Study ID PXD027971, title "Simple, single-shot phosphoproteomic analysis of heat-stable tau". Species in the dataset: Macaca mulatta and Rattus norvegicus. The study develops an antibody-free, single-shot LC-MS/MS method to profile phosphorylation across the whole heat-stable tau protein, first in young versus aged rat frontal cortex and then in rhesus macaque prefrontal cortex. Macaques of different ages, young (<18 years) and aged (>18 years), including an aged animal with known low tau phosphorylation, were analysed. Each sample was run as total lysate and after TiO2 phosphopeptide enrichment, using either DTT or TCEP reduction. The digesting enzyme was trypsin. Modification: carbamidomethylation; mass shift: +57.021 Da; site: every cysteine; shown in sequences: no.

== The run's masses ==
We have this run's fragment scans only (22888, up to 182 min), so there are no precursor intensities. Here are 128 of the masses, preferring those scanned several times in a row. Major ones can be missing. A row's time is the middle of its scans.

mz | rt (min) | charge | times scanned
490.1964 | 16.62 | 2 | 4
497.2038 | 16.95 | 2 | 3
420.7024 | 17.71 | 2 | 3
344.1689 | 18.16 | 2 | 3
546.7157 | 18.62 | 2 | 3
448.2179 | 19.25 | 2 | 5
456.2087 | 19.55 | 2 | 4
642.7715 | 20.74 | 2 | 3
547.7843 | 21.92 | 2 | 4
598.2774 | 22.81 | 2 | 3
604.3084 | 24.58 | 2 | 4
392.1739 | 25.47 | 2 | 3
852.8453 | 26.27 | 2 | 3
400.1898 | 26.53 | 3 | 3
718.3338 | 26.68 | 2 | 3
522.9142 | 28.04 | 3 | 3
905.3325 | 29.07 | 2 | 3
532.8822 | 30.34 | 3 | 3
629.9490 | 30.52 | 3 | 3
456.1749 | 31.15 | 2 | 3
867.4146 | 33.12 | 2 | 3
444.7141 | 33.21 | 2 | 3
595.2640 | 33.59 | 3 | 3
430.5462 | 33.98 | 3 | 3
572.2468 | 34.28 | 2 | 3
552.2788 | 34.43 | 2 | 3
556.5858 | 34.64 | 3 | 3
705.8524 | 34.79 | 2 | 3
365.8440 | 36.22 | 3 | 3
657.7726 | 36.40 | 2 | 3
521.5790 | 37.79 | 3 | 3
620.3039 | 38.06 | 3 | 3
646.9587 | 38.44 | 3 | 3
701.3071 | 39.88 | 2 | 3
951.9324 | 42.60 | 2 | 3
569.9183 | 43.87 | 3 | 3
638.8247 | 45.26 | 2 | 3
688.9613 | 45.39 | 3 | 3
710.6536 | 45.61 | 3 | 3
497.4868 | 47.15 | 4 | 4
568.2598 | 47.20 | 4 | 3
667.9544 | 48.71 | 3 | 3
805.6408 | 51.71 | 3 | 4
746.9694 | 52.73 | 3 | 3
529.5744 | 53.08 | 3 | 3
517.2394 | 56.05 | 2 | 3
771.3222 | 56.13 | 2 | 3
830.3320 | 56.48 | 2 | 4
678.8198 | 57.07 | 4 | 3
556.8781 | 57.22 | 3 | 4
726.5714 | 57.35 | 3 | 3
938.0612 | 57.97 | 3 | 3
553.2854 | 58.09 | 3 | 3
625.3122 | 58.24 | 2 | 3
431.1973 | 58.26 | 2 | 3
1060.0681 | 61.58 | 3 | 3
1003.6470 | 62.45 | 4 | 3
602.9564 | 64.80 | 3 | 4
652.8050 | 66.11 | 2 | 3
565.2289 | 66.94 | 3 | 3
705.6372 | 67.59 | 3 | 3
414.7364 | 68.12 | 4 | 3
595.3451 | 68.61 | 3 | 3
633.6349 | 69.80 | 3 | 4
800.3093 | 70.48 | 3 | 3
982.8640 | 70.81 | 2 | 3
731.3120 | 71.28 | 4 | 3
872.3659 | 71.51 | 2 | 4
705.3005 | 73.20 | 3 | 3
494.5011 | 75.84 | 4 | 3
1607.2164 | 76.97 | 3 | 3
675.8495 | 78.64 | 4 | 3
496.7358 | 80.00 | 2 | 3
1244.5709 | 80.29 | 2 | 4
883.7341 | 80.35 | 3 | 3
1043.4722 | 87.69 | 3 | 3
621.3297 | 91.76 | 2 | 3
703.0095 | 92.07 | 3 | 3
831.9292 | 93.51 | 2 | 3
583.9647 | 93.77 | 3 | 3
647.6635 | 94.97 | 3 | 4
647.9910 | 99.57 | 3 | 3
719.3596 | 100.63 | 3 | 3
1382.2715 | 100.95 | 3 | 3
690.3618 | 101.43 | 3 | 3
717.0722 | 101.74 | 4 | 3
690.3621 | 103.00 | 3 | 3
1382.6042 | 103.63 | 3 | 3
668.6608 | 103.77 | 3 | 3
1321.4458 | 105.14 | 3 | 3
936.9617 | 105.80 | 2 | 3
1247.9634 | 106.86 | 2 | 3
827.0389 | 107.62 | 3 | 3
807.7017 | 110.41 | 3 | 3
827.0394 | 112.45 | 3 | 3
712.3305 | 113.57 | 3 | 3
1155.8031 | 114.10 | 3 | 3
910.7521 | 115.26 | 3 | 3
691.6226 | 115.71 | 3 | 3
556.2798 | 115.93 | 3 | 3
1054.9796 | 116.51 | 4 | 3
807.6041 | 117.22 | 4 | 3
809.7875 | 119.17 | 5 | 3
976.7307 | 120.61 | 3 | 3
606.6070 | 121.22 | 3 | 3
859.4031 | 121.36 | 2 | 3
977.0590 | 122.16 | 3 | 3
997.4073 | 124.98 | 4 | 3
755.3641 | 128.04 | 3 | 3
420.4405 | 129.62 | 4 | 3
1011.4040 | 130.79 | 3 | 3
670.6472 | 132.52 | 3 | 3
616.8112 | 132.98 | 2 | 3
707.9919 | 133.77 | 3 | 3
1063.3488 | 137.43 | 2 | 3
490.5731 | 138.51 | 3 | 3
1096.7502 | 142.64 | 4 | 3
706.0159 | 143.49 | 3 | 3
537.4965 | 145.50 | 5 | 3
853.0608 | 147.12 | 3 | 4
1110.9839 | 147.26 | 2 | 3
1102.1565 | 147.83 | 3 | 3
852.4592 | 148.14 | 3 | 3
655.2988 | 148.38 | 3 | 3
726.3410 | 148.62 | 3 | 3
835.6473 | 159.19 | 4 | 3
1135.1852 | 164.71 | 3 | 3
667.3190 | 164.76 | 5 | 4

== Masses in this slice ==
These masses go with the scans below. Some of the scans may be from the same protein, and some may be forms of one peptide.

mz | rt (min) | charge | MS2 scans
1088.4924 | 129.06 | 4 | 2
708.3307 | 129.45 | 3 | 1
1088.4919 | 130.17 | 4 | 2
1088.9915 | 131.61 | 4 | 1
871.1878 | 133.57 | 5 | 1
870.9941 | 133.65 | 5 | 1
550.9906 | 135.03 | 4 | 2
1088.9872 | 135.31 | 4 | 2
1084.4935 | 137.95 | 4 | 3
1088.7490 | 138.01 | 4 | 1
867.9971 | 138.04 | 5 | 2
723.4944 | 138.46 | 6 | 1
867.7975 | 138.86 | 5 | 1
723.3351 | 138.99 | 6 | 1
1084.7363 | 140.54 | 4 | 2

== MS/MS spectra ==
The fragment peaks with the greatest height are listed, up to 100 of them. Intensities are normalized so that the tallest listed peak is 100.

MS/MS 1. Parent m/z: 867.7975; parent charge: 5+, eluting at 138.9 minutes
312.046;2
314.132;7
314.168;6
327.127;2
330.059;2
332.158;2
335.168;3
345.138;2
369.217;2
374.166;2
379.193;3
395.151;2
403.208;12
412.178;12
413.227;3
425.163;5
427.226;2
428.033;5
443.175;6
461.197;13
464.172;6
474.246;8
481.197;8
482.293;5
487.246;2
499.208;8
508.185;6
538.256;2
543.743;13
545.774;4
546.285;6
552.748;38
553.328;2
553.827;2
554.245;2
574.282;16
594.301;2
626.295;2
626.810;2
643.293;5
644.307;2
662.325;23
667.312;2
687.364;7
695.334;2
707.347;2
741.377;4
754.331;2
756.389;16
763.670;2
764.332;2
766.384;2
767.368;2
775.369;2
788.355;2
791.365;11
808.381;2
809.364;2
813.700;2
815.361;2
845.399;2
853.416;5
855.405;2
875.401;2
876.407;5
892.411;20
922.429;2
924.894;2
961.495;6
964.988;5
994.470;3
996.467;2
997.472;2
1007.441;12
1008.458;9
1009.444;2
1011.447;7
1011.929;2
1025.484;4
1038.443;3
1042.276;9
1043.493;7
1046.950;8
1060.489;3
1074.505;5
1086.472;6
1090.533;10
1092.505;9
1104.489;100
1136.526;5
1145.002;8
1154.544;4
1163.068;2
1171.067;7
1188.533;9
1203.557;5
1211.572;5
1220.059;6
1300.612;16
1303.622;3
Explained peaks: y(3) +PMR 403.208, y(4) +A 474.246, y(6) +ST 662.325, y(7) +E 791.365, y(8) +T 892.411, y(9) +D 1007.441, y(10) +P 1104.489, y(10)²⁺ 552.748, y(11) +V 1203.557, y(12) +P 1300.612, b(3) +SPF 332.158, b(4) +E 461.197, b(5) +I 574.282, b(6) +I 687.364, y(6)-H2O 644.307, y(10)-H2O 1086.472, y(10)-H2O²⁺ 543.743, b(7)-H3PO4 756.389, b(11)-H3PO4 1188.533, b(20)-H3PO4²⁺ 1092.505, b(23)-H3PO4²⁺ 1220.059, a(5) 546.285, int(ESP) 314.132, int(QES-H2O) 327.127, int(QES) 345.138, int(PFE) 374.166, int(PGQE) 412.178, int(PDTE) 443.175, int(PGQES) 499.208, int(PSAPGQ) 538.256
Rank 1: SPFEIIS(+79.97)PPAS(+79.97)PPEMTGQRVPSAPGQESPVPDTESTAPMR
Confidence in the match: 0.75

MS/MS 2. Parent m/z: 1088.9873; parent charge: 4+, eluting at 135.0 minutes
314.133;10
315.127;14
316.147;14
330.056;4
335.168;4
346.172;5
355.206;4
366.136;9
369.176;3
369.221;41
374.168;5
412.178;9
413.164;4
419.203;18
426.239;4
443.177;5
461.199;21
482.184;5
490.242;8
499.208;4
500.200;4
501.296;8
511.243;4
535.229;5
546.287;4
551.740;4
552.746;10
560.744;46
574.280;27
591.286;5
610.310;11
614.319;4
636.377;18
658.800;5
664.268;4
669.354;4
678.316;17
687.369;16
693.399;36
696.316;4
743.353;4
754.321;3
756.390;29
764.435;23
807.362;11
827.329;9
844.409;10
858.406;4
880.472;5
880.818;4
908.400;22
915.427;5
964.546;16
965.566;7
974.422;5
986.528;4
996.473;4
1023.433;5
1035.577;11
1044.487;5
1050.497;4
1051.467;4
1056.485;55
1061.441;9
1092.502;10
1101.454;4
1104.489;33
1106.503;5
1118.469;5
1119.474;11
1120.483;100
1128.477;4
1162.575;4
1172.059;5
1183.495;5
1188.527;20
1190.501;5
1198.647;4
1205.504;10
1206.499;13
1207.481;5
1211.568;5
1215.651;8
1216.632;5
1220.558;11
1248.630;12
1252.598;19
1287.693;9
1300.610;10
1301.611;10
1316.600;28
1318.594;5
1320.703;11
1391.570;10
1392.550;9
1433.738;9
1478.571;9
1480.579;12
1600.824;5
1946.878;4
Explained peaks: y(3) +PM(+15.99)R 419.203, y(4) +A 490.242, y(5) +T 591.286, y(6) +S 678.316, y(7) +E 807.362, y(8) +T 908.400, y(9) +D 1023.433, y(10) +P 1120.483, y(10)²⁺ 560.744, y(12) +PV 1316.600, y(12)²⁺ 658.800, b(4) 461.199, b(5) +I 574.280, b(6) +I 687.369, y(3)-CH4SO 355.206, y(4)-CH4SO 426.239, y(6)-CH4SO 614.319, y(8)-CH4SO 844.409, y(10)-CH4SO 1056.485, y(10)-H2O²⁺ 551.740, y(12)-CH4SO 1252.598, b(6)-H2O 669.354, b(7)-H3PO4 756.390, b(11)-H3PO4 1188.527, b(20)-H3PO4²⁺ 1092.502, a(5) 546.287, int(ESP) 314.133, int(GQE) 315.127, int(PFE) 374.168, int(PGQE) 412.178, int(PGQES) 499.208
Rank 1: SPFEIIS(+79.97)PPAS(+79.97)PPEMTGQRVPSAPGQESPVPDTESTAPM(+15.99)R selected as M+2
Confidence in the match: 0.55
Other possibilities: SPFEIIS(+79.97)PPASPPEMTGQRVPSAPGQES(+79.97)PVPDTESTAPM(+15.99)R selected as M+2, 0.15; SPFEIISPPAS(+79.97)PPEMTGQRVPSAPGQES(+79.97)PVPDTESTAPM(+15.99)R selected as M+2, 0.05; SPFEIIS(+79.97)PPASPPEMT(+79.97)GQRVPSAPGQESPVPDTESTAPM(+15.99)R selected as M+2, 0.05
The doubt is over which residue is modified.

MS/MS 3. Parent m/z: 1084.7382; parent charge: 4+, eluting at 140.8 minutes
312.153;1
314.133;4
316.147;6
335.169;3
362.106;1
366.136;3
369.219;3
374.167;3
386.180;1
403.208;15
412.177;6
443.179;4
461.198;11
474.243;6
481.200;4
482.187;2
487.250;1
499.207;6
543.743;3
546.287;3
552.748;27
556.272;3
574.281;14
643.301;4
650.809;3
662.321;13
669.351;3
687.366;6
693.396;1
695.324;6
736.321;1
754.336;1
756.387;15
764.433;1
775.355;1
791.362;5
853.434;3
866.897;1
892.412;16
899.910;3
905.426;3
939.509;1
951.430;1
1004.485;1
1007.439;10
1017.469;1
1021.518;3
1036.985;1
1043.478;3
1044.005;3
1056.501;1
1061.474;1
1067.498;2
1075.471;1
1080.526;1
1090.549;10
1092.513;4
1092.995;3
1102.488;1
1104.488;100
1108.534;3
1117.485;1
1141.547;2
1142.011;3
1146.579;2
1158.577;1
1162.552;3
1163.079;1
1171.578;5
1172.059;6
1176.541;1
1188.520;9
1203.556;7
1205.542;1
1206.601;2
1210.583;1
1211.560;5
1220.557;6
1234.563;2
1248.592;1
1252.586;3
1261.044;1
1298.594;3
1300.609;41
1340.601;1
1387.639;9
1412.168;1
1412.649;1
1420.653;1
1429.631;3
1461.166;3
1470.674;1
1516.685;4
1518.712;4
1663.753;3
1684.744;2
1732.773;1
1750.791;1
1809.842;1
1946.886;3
Explained peaks: y(3) +PMR 403.208, y(4) +A 474.243, y(6) +ST 662.321, y(7) +E 791.362, y(8) +T 892.412, y(9) +D 1007.439, y(10) +P 1104.488, y(10)²⁺ 552.748, y(11) +V 1203.556, y(12) +P 1300.609, y(12)²⁺ 650.809, y(13) +S 1387.639, y(14) +E 1516.685, y(17)²⁺ +PGQ 899.910, b(4) 461.198, b(5) +I 574.281, b(6) +I 687.366, y(3)-NH3 386.180, y(10)-H2O²⁺ 543.743, y(16)-NH3 1684.744, y(33)-NH3²⁺ 1732.773, b(5)-H2O 556.272, b(6)-H2O 669.351, b(7)-H3PO4 756.387, b(8)-H3PO4 853.434, b(10)-H3PO4 1021.518, b(11)-H3PO4 1188.520, a(5) 546.287, int(VPD) 312.153, int(ESP) 314.133, int(S(+79.97)PP) 362.106, int(PFE) 374.167, int(PGQE) 412.177, int(PFEI) 487.250, int(PGQES) 499.207
Rank 1: SPFEIIS(+79.97)PPAS(+79.97)PPEMTGQRVPSAPGQESPVPDTESTAPMR selected as M+1
Confidence in the match: 0.75
Other possibilities: SPFEIIS(+79.97)PPASPPEMTGQRVPS(+79.97)APGQESPVPDTESTAPMR selected as M+1, 0.10; SPFEIIS(+79.97)PPASPPEMT(+79.97)GQRVPSAPGQESPVPDTESTAPMR selected as M+1, 0.05
The doubt is over which residue is modified.

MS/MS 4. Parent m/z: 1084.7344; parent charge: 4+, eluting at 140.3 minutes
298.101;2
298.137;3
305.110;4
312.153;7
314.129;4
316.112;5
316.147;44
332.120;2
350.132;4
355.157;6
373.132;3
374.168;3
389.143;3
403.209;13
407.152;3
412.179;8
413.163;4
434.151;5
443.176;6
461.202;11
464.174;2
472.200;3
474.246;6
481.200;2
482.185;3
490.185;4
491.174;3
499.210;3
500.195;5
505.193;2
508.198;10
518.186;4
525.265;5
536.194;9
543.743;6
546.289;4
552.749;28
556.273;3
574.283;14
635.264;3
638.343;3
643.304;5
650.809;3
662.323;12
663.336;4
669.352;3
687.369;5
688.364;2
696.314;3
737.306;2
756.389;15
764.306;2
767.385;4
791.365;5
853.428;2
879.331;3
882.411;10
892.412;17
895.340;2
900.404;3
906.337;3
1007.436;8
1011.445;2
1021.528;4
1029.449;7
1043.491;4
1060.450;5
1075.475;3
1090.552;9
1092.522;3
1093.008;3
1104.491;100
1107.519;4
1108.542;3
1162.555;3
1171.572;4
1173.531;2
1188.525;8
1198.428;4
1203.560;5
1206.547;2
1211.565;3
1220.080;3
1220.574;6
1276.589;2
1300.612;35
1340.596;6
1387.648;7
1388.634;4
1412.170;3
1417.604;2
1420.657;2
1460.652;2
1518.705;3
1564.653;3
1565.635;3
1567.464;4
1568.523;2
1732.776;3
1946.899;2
Explained peaks: y(3) +PMR 403.209, y(4) +A 474.246, y(6) +ST 662.323, y(7) +E 791.365, y(8) +T 892.412, y(9) +D 1007.436, y(10) +P 1104.491, y(10)²⁺ 552.749, y(11) +V 1203.560, y(12) +P 1300.612, y(12)²⁺ 650.809, y(13) +S 1387.648, b(4) 461.202, b(5) +I 574.283, b(6) +I 687.369, y(10)-H2O²⁺ 543.743, y(33)-NH3²⁺ 1732.776, b(5)-H2O 556.273, b(6)-H2O 669.352, b(7)-H3PO4 756.389, b(10)-H3PO4 1021.528, b(11)-H3PO4 1188.525, a(5) 546.289, int(VPD) 312.153, int(PFE) 374.168, int(PGQE) 412.179, int(PDTE) 443.176, int(PGQES) 499.210
Rank 1: SPFEIIS(+79.97)PPAS(+79.97)PPEMTGQRVPSAPGQESPVPDTESTAPMR selected as M+1
Confidence in the match: 0.35
Other possibilities: SPFEIIS(+79.97)PPASPPEMTGQRVPS(+79.97)APGQESPVPDTESTAPMR selected as M+1, 0.20; SPFEIIS(+79.97)PPASPPEMT(+79.97)GQRVPSAPGQESPVPDTESTAPMR selected as M+1, 0.10; SPFEIISPPAS(+79.97)PPEMTGQRVPS(+79.97)APGQ(+0.98)ESPVPDTESTAPMR, 0.10

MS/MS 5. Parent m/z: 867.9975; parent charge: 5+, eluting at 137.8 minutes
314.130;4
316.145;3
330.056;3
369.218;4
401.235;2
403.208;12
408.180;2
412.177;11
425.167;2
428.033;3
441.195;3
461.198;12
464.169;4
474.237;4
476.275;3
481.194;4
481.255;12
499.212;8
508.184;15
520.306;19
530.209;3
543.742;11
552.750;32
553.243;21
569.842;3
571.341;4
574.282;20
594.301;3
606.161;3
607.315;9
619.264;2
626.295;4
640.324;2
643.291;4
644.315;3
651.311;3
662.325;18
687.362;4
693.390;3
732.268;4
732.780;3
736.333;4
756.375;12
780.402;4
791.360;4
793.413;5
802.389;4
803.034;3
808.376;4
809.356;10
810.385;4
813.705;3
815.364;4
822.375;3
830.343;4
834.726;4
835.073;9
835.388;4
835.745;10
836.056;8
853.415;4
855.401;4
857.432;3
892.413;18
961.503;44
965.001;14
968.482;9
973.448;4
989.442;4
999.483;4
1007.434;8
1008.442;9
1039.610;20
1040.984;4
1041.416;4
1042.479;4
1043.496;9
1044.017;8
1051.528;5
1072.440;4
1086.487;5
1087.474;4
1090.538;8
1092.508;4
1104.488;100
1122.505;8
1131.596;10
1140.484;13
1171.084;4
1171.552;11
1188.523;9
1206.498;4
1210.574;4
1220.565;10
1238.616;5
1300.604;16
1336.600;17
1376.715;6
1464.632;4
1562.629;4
Explained peaks: y(3) +PMR 403.208, y(4) +A 474.237, y(6) +ST 662.325, y(7) +E 791.360, y(8) +T 892.413, y(9) +D 1007.434, y(10) +P 1104.488, y(10)²⁺ 552.750, y(12) +PV 1300.604, b(4) 461.198, b(5) +I 574.282, b(6) +I 687.362, y(6)-H2O 644.315, y(10)-H2O 1086.487, y(10)-NH3 1087.474, y(10)-H2O²⁺ 543.742, y(23)-NH3²⁺ 1210.574, b(7)-H3PO4 756.375, b(11)-H3PO4 1188.523, b(20)-H3PO4²⁺ 1092.508, int(ESP) 314.130, int(PGQE) 412.177, int(PGQES) 499.212, y(9) isotope 1008.442
Rank 1: SPFEIIS(+79.97)PPAS(+79.97)PPEMTGQRVPSAPGQESPVPDTESTAPMR selected as M+1
Confidence in the match: 0.55
Other possibilities: SPFEIIS(+79.97)PPASPPEMTGQRVPSAPGQES(+79.97)PVPDTESTAPMR selected as M+1, 0.20
The doubt is over which residue is modified.

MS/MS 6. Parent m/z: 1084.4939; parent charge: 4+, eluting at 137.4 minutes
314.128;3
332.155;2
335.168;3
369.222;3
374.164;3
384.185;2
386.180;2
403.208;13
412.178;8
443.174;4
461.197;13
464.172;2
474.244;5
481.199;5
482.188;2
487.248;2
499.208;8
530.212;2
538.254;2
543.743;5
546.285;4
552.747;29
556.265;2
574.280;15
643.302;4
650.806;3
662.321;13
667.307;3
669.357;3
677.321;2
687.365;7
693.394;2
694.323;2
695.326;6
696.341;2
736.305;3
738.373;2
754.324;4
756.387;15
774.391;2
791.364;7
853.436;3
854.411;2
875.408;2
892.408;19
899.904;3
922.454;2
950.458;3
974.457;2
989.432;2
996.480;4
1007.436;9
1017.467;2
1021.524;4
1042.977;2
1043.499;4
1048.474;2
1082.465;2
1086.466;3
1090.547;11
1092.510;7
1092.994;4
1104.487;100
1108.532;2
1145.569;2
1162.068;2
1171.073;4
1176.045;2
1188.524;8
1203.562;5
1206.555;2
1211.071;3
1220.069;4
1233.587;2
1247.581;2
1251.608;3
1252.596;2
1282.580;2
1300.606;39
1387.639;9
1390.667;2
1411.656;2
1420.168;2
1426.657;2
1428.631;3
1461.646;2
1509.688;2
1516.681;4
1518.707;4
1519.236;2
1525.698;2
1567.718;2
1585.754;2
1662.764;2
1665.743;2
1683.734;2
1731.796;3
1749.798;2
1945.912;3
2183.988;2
Explained peaks: y(3) +PMR 403.208, y(4) +A 474.244, y(6) +ST 662.321, y(7) +E 791.364, y(8) +T 892.408, y(9) +D 1007.436, y(10) +P 1104.487, y(10)²⁺ 552.747, y(11) +V 1203.562, y(12) +P 1300.606, y(12)²⁺ 650.806, y(13) +S 1387.639, y(13)²⁺ 694.323, y(14) +E 1516.681, y(17)²⁺ +PGQ 899.904, y(24)²⁺ 1247.581, b(3) +SPF 332.155, b(4) +E 461.197, b(5) +I 574.280, b(6) +I 687.365, y(3)-NH3 386.180, y(9)-H2O 989.432, y(10)-H2O²⁺ 543.743, y(16)-H2O 1683.734, b(5)-H2O 556.265, b(6)-H2O 669.357, b(7)-H3PO4 756.387, b(8)-H3PO4 853.436, b(10)-H3PO4 1021.524, b(11)-H3PO4 1188.524, b(19)-H3PO4²⁺ 1042.977, b(20)-H3PO4 2183.988, b(20)-H3PO4²⁺ 1092.510, b(23)-H3PO4²⁺ 1220.069, a(5) 546.285, int(PFE) 374.164, int(PGQE) 412.178, int(PDTE) 443.174, int(PFEI) 487.248, int(PGQES) 499.208, int(PSAPGQ) 538.254
Rank 1: SPFEIIS(+79.97)PPAS(+79.97)PPEMTGQRVPSAPGQESPVPDTESTAPMR
Confidence in the match: 0.65
Other possibilities: SPFEIISPPAS(+79.97)PPEMT(+79.97)GQRVPSAPGQESPVPDTESTAPMR, 0.25
The doubt is over which residue is modified.

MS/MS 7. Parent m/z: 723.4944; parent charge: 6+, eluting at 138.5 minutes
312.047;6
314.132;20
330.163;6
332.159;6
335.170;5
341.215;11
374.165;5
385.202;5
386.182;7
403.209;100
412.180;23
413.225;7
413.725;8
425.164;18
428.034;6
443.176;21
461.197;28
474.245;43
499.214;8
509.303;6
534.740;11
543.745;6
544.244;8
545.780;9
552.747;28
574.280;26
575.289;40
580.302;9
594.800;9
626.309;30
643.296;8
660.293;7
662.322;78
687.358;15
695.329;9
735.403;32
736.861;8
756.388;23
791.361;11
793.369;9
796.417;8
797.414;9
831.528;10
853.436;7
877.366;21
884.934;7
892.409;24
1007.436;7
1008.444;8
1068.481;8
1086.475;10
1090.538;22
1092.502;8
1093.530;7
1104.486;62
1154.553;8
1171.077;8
Explained peaks: y(3) +PMR 403.209, y(4) +A 474.245, y(5) +T 575.289, y(6) +S 662.322, y(7) +E 791.361, y(8) +T 892.409, y(9) +D 1007.436, y(10) +P 1104.486, y(10)²⁺ 552.747, b(3) +SPF 332.159, b(4) +E 461.197, b(5) +I 574.280, b(6) +I 687.358, y(3)-NH3 386.182, y(10)-H2O 1086.475, y(10)-H2O²⁺ 543.745, y(21)-NH3²⁺ 1068.481, b(7)-H3PO4 756.388, b(8)-H3PO4 853.436, b(20)-H3PO4²⁺ 1092.502, int(ESP) 314.132, int(PFE) 374.165, int(PGQE) 412.180, int(PDTE) 443.176, y(10)-H2O²⁺ isotope 544.244, y(9) isotope 1008.444
Rank 1: SPFEIIS(+79.97)PPAS(+79.97)PPEMTGQRVPSAPGQESPVPDTESTAPMR selected as M+1
Confidence in the match: 0.35
Other possibilities: SPFEIIS(+79.97)PPASPPEMTGQRVPSAPGQES(+79.97)PVPDTESTAPMR selected as M+1, 0.15; SPFEIISPPAS(+79.97)PPEMTGQRVPSAPGQES(+79.97)PVPDTESTAPMR selected as M+1, 0.10
The doubt is over which residue is modified.

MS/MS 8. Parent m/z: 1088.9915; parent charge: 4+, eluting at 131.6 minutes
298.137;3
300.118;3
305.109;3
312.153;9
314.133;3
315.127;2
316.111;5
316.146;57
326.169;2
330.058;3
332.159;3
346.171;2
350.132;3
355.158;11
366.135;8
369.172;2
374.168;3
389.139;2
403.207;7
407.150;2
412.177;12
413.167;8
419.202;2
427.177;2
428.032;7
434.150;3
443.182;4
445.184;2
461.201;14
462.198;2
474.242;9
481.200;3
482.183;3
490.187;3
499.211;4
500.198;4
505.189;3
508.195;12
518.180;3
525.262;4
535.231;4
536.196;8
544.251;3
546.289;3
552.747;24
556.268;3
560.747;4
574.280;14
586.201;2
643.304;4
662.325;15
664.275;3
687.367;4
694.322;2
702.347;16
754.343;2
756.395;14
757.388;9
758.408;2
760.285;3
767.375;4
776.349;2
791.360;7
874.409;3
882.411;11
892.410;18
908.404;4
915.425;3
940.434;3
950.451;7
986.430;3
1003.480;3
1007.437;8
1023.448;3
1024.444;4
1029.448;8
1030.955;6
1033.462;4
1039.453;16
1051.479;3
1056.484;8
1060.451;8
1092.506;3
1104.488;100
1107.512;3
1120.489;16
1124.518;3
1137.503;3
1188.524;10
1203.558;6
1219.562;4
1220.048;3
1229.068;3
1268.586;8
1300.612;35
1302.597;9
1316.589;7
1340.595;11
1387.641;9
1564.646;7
Explained peaks: y(3) +PMR 403.207, y(4) +A 474.242, y(6) +ST 662.325, y(7) +E 791.360, y(8) +T 892.410, y(9) +D 1007.437, y(10) +P 1104.488, y(10)²⁺ 552.747, y(11) +V 1203.558, y(12) +P 1300.612, y(13) +S 1387.641, y(13)²⁺ 694.322, y(37)³⁺ 1340.595, b(3) +SPF 332.159, b(4) +E 461.201, b(5) +I 574.280, b(6) +I 687.367, y(8)-H2O 874.409, b(4)-H2O 443.182, b(5)-H2O 556.268, b(7)-H3PO4 756.395, b(11)-H3PO4 1188.524, b(24)-H2O²⁺ 1316.589, a(5) 546.289, int(VPD) 312.153, int(ESP) 314.133, int(GQE) 315.127, int(PFE) 374.168, int(PGQE) 412.177, int(PGQES) 499.211
Rank 1: SPFEIIS(+79.97)PPAS(+79.97)PPEM(+15.99)TGQRVPSAPGQESPVPDTESTAPMR selected as M+2
Confidence in the match: 0.60
Other possibilities: SPFEIIS(+79.97)PPASPPEM(+15.99)TGQRVPS(+79.97)APGQESPVPDTESTAPMR selected as M+2, 0.15
The doubt is over which residue is modified.

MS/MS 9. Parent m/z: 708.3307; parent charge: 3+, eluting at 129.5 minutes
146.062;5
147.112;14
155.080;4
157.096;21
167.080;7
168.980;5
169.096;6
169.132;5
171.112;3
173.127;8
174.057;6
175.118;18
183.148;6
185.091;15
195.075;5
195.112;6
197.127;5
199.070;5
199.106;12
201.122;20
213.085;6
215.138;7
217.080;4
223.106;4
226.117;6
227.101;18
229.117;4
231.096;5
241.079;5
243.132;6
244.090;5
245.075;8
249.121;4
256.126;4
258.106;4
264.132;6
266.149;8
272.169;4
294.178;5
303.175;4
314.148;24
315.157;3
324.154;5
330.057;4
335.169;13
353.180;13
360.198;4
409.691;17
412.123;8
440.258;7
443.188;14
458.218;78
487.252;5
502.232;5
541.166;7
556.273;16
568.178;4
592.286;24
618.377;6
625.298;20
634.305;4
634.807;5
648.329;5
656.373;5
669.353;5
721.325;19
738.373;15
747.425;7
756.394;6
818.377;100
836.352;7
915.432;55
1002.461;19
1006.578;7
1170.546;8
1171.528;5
Explained peaks: y(1) +R 175.118, y(2) +Q 303.175, y(3) +G 360.198, y(5) +MT 592.286, y(6) +E 721.325, y(7) +P 818.377, y(7)²⁺ 409.691, y(8) +P 915.432, y(8)²⁺ 458.218, y(9) +S 1002.461, y(11) +PA 1170.546, y(12)²⁺ +P 634.305, b(3) +S(+79.97)PF 412.123, b(4) +E 541.166, y(12)-H2O²⁺ 625.298, b(2)-H3PO4 167.080, b(3)-H3PO4 314.148, b(4)-H3PO4 443.188, b(5)-H3PO4 556.273, b(6)-H3PO4 669.353, b(7)-H3PO4 756.394, b(7)-H2O 836.352, int(SP-CO) 157.096, int(PA) 169.096, int(IS-CO) 173.127, int(SP) 185.091, int(PP) 195.112, int(PE-CO) 199.106, int(IS) 201.122, int(EI-CO) 215.138, int(PE) 227.101, int(EI) 243.132, int(PAS) 256.126, int(PPA) 266.149, int(PPE) 324.154, int(SPPA) 353.180, int(PFEI) 487.252, y(12)²⁺ isotope 634.807
Rank 1: S(+79.97)PFEIISPPASPPEMTGQR selected as M+2
Confidence in the match: 0.99

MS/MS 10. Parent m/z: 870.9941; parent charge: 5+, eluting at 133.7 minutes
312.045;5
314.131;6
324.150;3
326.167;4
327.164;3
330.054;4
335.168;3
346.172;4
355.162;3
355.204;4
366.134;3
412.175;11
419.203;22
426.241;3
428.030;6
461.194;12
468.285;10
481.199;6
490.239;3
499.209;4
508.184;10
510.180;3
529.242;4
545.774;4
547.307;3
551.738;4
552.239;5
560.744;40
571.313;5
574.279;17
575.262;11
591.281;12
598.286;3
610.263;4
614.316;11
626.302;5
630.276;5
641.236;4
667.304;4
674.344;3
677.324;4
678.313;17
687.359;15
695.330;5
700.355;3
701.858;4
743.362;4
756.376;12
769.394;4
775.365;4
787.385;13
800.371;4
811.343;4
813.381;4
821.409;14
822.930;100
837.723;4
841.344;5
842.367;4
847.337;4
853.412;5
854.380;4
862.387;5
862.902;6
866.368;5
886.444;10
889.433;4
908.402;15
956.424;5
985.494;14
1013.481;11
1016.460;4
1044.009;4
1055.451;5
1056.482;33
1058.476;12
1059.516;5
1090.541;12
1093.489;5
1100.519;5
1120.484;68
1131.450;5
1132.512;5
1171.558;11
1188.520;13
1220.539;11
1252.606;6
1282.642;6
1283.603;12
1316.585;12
Explained peaks: y(3) +PM(+15.99)R 419.203, y(4) +A 490.239, y(5) +T 591.281, y(6) +S 678.313, y(8) +TE 908.402, y(10) +PD 1120.484, y(10)²⁺ 560.744, y(12) +PV 1316.585, b(4) 461.194, b(5) +I 574.279, b(6) +I 687.359, y(3)-CH4SO 355.204, y(4)-CH4SO 426.241, y(6)-CH4SO 614.316, y(7)-CH4SO 743.362, y(10)-CH4SO 1056.482, y(10)-H2O²⁺ 551.738, y(10)-NH3²⁺ 552.239, y(12)-CH4SO 1252.606, b(7)-H3PO4 756.376, b(11)-H3PO4 1188.520, int(ESP) 314.131, int(PPE) 324.150, int(PGQE) 412.175, int(PGQES) 499.209
Rank 1: SPFEIIS(+79.97)PPAS(+79.97)PPEMTGQRVPSAPGQESPVPDTESTAPM(+15.99)R
Confidence in the match: 0.30
Other possibilities: SPFEIIS(+79.97)PPASPPEMTGQRVPSAPGQES(+79.97)PVPDTESTAPM(+15.99)R, 0.30; SPFEIISPPAS(+79.97)PPEMTGQRVPSAPGQES(+79.97)PVPDTESTAPM(+15.99)R, 0.10; SPFEIIS(+79.97)PPASPPEMTGQRVPS(+79.97)APGQESPVPDTESTAPM(+15.99)R, 0.05
The doubt is over which residue is modified.

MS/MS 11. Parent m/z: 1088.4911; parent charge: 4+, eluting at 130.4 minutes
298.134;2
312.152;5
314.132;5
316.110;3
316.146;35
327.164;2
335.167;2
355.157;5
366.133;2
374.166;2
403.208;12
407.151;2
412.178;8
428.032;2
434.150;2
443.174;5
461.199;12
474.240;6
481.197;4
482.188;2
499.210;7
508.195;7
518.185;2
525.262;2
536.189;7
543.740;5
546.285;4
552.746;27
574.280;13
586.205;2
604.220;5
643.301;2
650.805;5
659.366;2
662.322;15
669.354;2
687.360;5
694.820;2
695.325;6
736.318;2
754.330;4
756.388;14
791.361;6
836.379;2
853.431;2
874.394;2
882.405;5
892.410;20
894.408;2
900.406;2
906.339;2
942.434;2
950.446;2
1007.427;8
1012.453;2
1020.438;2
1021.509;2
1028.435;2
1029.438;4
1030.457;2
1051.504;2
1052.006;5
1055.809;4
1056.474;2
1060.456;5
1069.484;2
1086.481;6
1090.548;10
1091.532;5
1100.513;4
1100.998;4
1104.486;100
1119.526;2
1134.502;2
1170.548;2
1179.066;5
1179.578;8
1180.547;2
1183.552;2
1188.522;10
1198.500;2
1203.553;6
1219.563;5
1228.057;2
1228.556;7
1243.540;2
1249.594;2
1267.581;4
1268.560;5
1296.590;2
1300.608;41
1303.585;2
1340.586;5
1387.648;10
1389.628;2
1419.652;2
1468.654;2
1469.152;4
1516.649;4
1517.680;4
Explained peaks: y(3) +PMR 403.208, y(4) +A 474.240, y(6) +ST 662.322, y(7) +E 791.361, y(8) +T 892.410, y(9) +D 1007.427, y(10) +P 1104.486, y(10)²⁺ 552.746, y(11) +V 1203.553, y(12) +P 1300.608, y(12)²⁺ 650.805, y(13) +S 1387.648, y(37)³⁺ 1340.586, b(4) 461.199, b(5) +I 574.280, b(6) +I 687.360, y(8)-H2O 874.394, y(10)-H2O 1086.481, y(10)-H2O²⁺ 543.740, b(6)-H2O 669.354, b(7)-H3PO4 756.388, b(8)-H3PO4 853.431, b(9)-H2O 1030.457, b(11)-H3PO4 1188.522, b(20)-H3PO4²⁺ 1100.513, b(23)-H3PO4²⁺ 1228.057, a(5) 546.285, a(6) 659.366, int(VPD) 312.152, int(ESP) 314.132, int(PFE) 374.166, int(PGQE) 412.178, int(PDTE) 443.174, int(PGQES) 499.210
Rank 1: SPFEIIS(+79.97)PPAS(+79.97)PPEM(+15.99)TGQRVPSAPGQESPVPDTESTAPMR
Confidence in the match: 0.65
Other possibilities: SPFEIIS(+79.97)PPASPPEM(+15.99)TGQRVPS(+79.97)APGQESPVPDTESTAPMR, 0.15; SPFEIIS(+79.97)PPASPPEM(+15.99)T(+79.97)GQRVPSAPGQESPVPDTESTAPMR, 0.05
The doubt is over which residue is modified.

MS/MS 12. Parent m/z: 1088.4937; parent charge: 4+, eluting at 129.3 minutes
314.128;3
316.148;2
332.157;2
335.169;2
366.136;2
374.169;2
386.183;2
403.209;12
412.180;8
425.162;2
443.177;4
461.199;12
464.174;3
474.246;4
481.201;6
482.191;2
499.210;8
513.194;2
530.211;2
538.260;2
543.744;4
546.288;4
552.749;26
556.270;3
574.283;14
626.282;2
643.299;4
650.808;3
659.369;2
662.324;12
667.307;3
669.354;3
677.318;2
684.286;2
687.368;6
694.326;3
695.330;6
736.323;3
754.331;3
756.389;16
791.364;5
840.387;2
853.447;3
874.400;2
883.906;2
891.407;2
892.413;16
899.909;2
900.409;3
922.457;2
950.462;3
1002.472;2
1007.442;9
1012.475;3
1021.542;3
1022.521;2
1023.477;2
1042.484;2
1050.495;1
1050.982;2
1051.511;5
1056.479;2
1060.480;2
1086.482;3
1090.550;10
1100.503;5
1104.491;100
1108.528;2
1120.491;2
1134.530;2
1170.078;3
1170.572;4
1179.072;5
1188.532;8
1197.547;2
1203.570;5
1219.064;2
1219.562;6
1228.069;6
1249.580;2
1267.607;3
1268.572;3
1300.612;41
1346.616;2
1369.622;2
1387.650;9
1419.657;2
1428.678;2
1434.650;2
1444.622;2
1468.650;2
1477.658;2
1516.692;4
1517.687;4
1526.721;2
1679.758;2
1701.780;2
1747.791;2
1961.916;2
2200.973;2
Explained peaks: y(3) +PMR 403.209, y(4) +A 474.246, y(6) +ST 662.324, y(7) +E 791.364, y(8) +T 892.413, y(9) +D 1007.442, y(10) +P 1104.491, y(10)²⁺ 552.749, y(11) +V 1203.570, y(12) +P 1300.612, y(12)²⁺ 650.808, y(13) +S 1387.650, y(13)²⁺ 694.326, y(14) +E 1516.692, y(16) +GQ 1701.780, y(17)²⁺ +P 899.909, b(3) +SPF 332.157, b(4) +E 461.199, b(5) +I 574.283, b(6) +I 687.368, y(3)-NH3 386.183, y(8)-H2O 874.400, y(10)-H2O 1086.482, y(10)-H2O²⁺ 543.744, y(13)-H2O 1369.622, y(17)-NH3²⁺ 891.407, b(5)-H2O 556.270, b(6)-H2O 669.354, b(7)-H3PO4 756.389, b(8)-H3PO4 853.447, b(11)-H3PO4 1188.532, b(20)-H3PO4²⁺ 1100.503, b(23)-H3PO4²⁺ 1228.069, a(5) 546.288, a(6) 659.369, int(PFE) 374.169, int(PGQE) 412.180, int(PDTE) 443.177, int(PGQES) 499.210, int(PSAPGQ) 538.260, y(17)²⁺ isotope 900.409, y(14) isotope 1517.687
Rank 1: SPFEIIS(+79.97)PPAS(+79.97)PPEM(+15.99)TGQRVPSAPGQESPVPDTESTAPMR
Confidence in the match: 0.90

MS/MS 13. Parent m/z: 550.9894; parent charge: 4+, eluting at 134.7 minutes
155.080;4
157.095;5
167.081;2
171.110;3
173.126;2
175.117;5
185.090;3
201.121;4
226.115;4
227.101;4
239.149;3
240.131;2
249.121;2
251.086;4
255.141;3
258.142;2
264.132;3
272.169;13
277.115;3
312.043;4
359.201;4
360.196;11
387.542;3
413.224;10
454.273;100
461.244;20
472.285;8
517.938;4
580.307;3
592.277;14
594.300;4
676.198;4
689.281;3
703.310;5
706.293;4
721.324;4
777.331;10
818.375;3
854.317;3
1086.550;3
Explained peaks: y(1) +R 175.117, y(3) +GQ 360.196, y(4) +T 461.244, y(5) +M 592.277, y(6) +E 721.324, y(7) +P 818.375, b(2) +SP 185.090, y(6)-H2O 703.310, b(2)-H2O 167.081, a(2) 157.095
Rank 1: SPFEIIS(+79.97)PPAS(+79.97)PPEMTGQR
Confidence in the match: 0.75
Other possibilities: S(+79.97)PFEIISPPAS(+79.97)PPEMTGQR, 0.10; S(+79.97)PFEIIS(+79.97)PPASPPEMTGQR, 0.05
The doubt is over which residue is modified.

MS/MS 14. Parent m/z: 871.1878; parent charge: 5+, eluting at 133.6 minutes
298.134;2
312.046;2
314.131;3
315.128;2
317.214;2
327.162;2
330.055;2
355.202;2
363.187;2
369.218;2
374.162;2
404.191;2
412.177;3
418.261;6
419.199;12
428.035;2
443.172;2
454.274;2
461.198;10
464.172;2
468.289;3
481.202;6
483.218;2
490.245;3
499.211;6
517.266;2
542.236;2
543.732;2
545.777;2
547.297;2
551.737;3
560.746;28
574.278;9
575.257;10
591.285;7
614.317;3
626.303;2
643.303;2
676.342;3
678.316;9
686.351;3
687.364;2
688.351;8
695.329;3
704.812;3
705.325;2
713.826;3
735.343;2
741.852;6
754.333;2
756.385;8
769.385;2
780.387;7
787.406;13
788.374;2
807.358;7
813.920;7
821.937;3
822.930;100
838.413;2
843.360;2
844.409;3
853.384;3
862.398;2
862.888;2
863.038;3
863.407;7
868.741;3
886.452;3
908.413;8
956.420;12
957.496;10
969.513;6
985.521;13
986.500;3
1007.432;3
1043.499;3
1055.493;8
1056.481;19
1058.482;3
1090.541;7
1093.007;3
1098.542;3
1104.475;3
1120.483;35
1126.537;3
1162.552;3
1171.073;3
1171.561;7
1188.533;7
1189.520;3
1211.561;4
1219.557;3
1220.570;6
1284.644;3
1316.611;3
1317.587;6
Explained peaks: y(3) +PM(+15.99)R 419.199, y(4) +A 490.245, y(5) +T 591.285, y(6) +S 678.316, y(7) +E 807.358, y(7)²⁺ 404.191, y(8) +T 908.413, y(10) +PD 1120.483, y(10)²⁺ 560.746, y(11) +V 1219.557, y(12) +P 1316.611, b(4) 461.198, b(5) +I 574.278, b(6) +I 687.364, b(24)²⁺ 1317.587, y(3)-CH4SO 355.202, y(6)-CH4SO 614.317, y(8)-CH4SO 844.409, y(10)-CH4SO 1056.481, y(10)-H2O²⁺ 551.737, b(7)-H3PO4 756.385, b(11)-H3PO4 1188.533, int(ESP) 314.131, int(GQE) 315.128, int(PGQE) 412.177, int(PDTE) 443.172, int(PGQES) 499.211, y(11) isotope 1220.570
Rank 1: SPFEIIS(+79.97)PPAS(+79.97)PPEMTGQRVPSAPGQESPVPDTESTAPM(+15.99)R selected as M+1
Confidence in the match: 0.25
Other possibilities: SPFEIIS(+79.97)PPASPPEMTGQRVPSAPGQES(+79.97)PVPDTESTAPM(+15.99)R selected as M+1, 0.25; SPFEIIS(+79.97)PPAS(+79.97)PPEMTGQ(+0.98)RVPSAPGQESPVPDTESTAPM(+15.99)R, 0.05; SPFEIIS(+79.97)PPASPPEMTGQRVPS(+79.97)APGQESPVPDTESTAPM(+15.99)R selected as M+1, 0.05

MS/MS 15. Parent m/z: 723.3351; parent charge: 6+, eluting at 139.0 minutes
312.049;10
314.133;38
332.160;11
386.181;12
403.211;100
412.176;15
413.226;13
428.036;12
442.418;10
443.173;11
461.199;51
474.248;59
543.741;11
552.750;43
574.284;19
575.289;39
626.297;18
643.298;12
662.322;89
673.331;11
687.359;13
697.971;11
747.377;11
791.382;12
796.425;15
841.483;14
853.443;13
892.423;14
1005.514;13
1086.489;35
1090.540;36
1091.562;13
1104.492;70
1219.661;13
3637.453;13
Explained peaks: y(3) +PMR 403.211, y(4) +A 474.248, y(5) +T 575.289, y(6) +S 662.322, y(7) +E 791.382, y(8) +T 892.423, y(10) +PD 1104.492, y(10)²⁺ 552.750, b(3) +SPF 332.160, b(4) +E 461.199, b(5) +I 574.284, b(6) +I 687.359, y(3)-NH3 386.181, y(10)-H2O 1086.489, y(10)-H2O²⁺ 543.741, b(8)-H3PO4 853.443, int(ESP) 314.133, int(PDTE) 443.173
Rank 1: SPFEIIS(+79.97)PPAS(+79.97)PPEMTGQRVPSAPGQESPVPDTESTAPMR
Confidence in the match: 0.30
Other possibilities: SPFEIIS(+79.97)PPASPPEMTGQRVPSAPGQES(+79.97)PVPDTESTAPMR, 0.20; SPFEIISPPAS(+79.97)PPEMTGQRVPSAPGQES(+79.97)PVPDTESTAPMR, 0.20; SPFEIIS(+79.97)PPASPPEMTGQRVPS(+79.97)APGQESPVPDTESTAPMR, 0.05
The doubt is over which residue is modified.

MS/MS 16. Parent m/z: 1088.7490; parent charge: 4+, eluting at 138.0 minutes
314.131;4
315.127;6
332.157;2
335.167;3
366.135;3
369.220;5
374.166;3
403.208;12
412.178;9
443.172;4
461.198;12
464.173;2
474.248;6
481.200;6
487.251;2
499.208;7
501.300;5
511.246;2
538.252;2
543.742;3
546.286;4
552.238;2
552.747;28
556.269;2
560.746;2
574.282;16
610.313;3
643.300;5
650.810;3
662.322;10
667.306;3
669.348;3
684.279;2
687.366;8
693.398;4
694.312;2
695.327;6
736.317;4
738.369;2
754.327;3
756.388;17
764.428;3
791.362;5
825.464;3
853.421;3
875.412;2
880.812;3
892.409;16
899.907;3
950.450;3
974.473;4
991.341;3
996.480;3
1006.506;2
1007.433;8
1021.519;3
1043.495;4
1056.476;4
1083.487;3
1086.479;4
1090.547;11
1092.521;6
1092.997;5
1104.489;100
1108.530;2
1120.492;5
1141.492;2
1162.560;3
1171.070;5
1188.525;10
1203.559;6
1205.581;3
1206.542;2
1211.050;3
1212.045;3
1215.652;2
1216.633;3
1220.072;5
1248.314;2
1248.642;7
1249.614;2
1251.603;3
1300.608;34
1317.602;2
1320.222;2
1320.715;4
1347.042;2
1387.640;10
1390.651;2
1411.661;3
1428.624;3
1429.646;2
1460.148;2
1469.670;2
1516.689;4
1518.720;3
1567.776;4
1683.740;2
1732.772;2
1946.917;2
Explained peaks: y(3) +PMR 403.208, y(4) +A 474.248, y(6) +ST 662.322, y(7) +E 791.362, y(8) +T 892.409, y(9) +D 1007.433, y(10) +P 1104.489, y(10)²⁺ 552.747, y(11) +V 1203.559, y(12) +P 1300.608, y(12)²⁺ 650.810, y(13) +S 1387.640, y(14) +E 1516.689, y(17)²⁺ +PGQ 899.907, b(3) +SPF 332.157, b(4) +E 461.198, b(5) +I 574.282, b(6) +I 687.366, y(10)-H2O 1086.479, y(10)-H2O²⁺ 543.742, y(16)-H2O 1683.740, b(5)-H2O 556.269, b(6)-H2O 669.348, b(7)-H3PO4 756.388, b(10)-H3PO4 1021.519, b(11)-H3PO4 1188.525, a(5) 546.286, int(ESP) 314.131, int(GQE) 315.127, int(PFE) 374.166, int(PGQE) 412.178, int(PDTE) 443.172, int(PFEI) 487.251, int(PGQES) 499.208
Rank 1: SPFEIIS(+79.97)PPAS(+79.97)PPEM(+15.99)TGQRVPSAPGQESPVPDTESTAPMR selected as M+1
Confidence in the match: 0.40
Other possibilities: SPFEIIS(+79.97)PPASPPEMT(+79.97)GQRVPSAP(+15.99)GQESPVPDTESTAPMR selected as M+1, 0.25; SPFEIIS(+79.97)PPASPPEM(+15.99)TGQRVPS(+79.97)APGQESPVPDTESTAPMR selected as M+1, 0.10
The doubt is over which residue is modified.

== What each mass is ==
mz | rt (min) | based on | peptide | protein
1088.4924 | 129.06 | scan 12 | SPFEIIS(+79.97)PPAS(+79.97)PPEM(+15.99)TGQRVPSAPGQESPVPDTESTAPMR | Map1a
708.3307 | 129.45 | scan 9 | S(+79.97)PFEIISPPASPPEMTGQR selected as M+2 | Map1a
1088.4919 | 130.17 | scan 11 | SPFEIIS(+79.97)PPAS(+79.97)PPEM(+15.99)TGQRVPSAPGQESPVPDTESTAPMR (site uncertain) | Map1a
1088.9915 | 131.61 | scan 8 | SPFEIIS(+79.97)PPAS(+79.97)PPEM(+15.99)TGQRVPSAPGQESPVPDTESTAPMR selected as M+2 (uncertain) | Map1a, if the peptide is right
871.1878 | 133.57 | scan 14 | SPFEIIS(+79.97)PPAS(+79.97)PPEMTGQRVPSAPGQESPVPDTESTAPM(+15.99)R selected as M+1 (only a guess) | Map1a, if the peptide is right
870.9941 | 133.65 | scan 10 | SPFEIIS(+79.97)PPAS(+79.97)PPEMTGQRVPSAPGQESPVPDTESTAPM(+15.99)R (only a guess) | Map1a, if the peptide is right
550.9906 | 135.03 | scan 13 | SPFEIIS(+79.97)PPAS(+79.97)PPEMTGQR (site uncertain) | Map1a
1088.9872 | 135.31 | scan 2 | SPFEIIS(+79.97)PPAS(+79.97)PPEMTGQRVPSAPGQESPVPDTESTAPM(+15.99)R selected as M+2 (uncertain) | Map1a, if the peptide is right
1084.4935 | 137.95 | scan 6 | SPFEIIS(+79.97)PPAS(+79.97)PPEMTGQRVPSAPGQESPVPDTESTAPMR (site uncertain) | Map1a
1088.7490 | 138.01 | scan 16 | SPFEIIS(+79.97)PPAS(+79.97)PPEM(+15.99)TGQRVPSAPGQESPVPDTESTAPMR selected as M+1 (only a guess) | Map1a, if the peptide is right
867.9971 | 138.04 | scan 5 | SPFEIIS(+79.97)PPAS(+79.97)PPEMTGQRVPSAPGQESPVPDTESTAPMR selected as M+1 (uncertain) | Map1a, if the peptide is right
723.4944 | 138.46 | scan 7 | SPFEIIS(+79.97)PPAS(+79.97)PPEMTGQRVPSAPGQESPVPDTESTAPMR selected as M+1 (only a guess) | Map1a, if the peptide is right
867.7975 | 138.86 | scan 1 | SPFEIIS(+79.97)PPAS(+79.97)PPEMTGQRVPSAPGQESPVPDTESTAPMR (uncertain) | Map1a, if the peptide is right
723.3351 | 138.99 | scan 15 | SPFEIIS(+79.97)PPAS(+79.97)PPEMTGQRVPSAPGQESPVPDTESTAPMR (only a guess) | Map1a, if the peptide is right
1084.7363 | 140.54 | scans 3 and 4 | SPFEIIS(+79.97)PPAS(+79.97)PPEMTGQRVPSAPGQESPVPDTESTAPMR selected as M+1 (site uncertain) | Map1a

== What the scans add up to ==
- Scans 3, 6, 9, 11, 12 and 13: 2 peptides of Microtubule-associated protein 1A (Map1a, P34926, Rattus norvegicus). These scans cover residues 1757-1796 of its 2774 residues. Scans 1, 2, 4, 5, 7, 8, 10, 14, 15 and 16 may belong here too.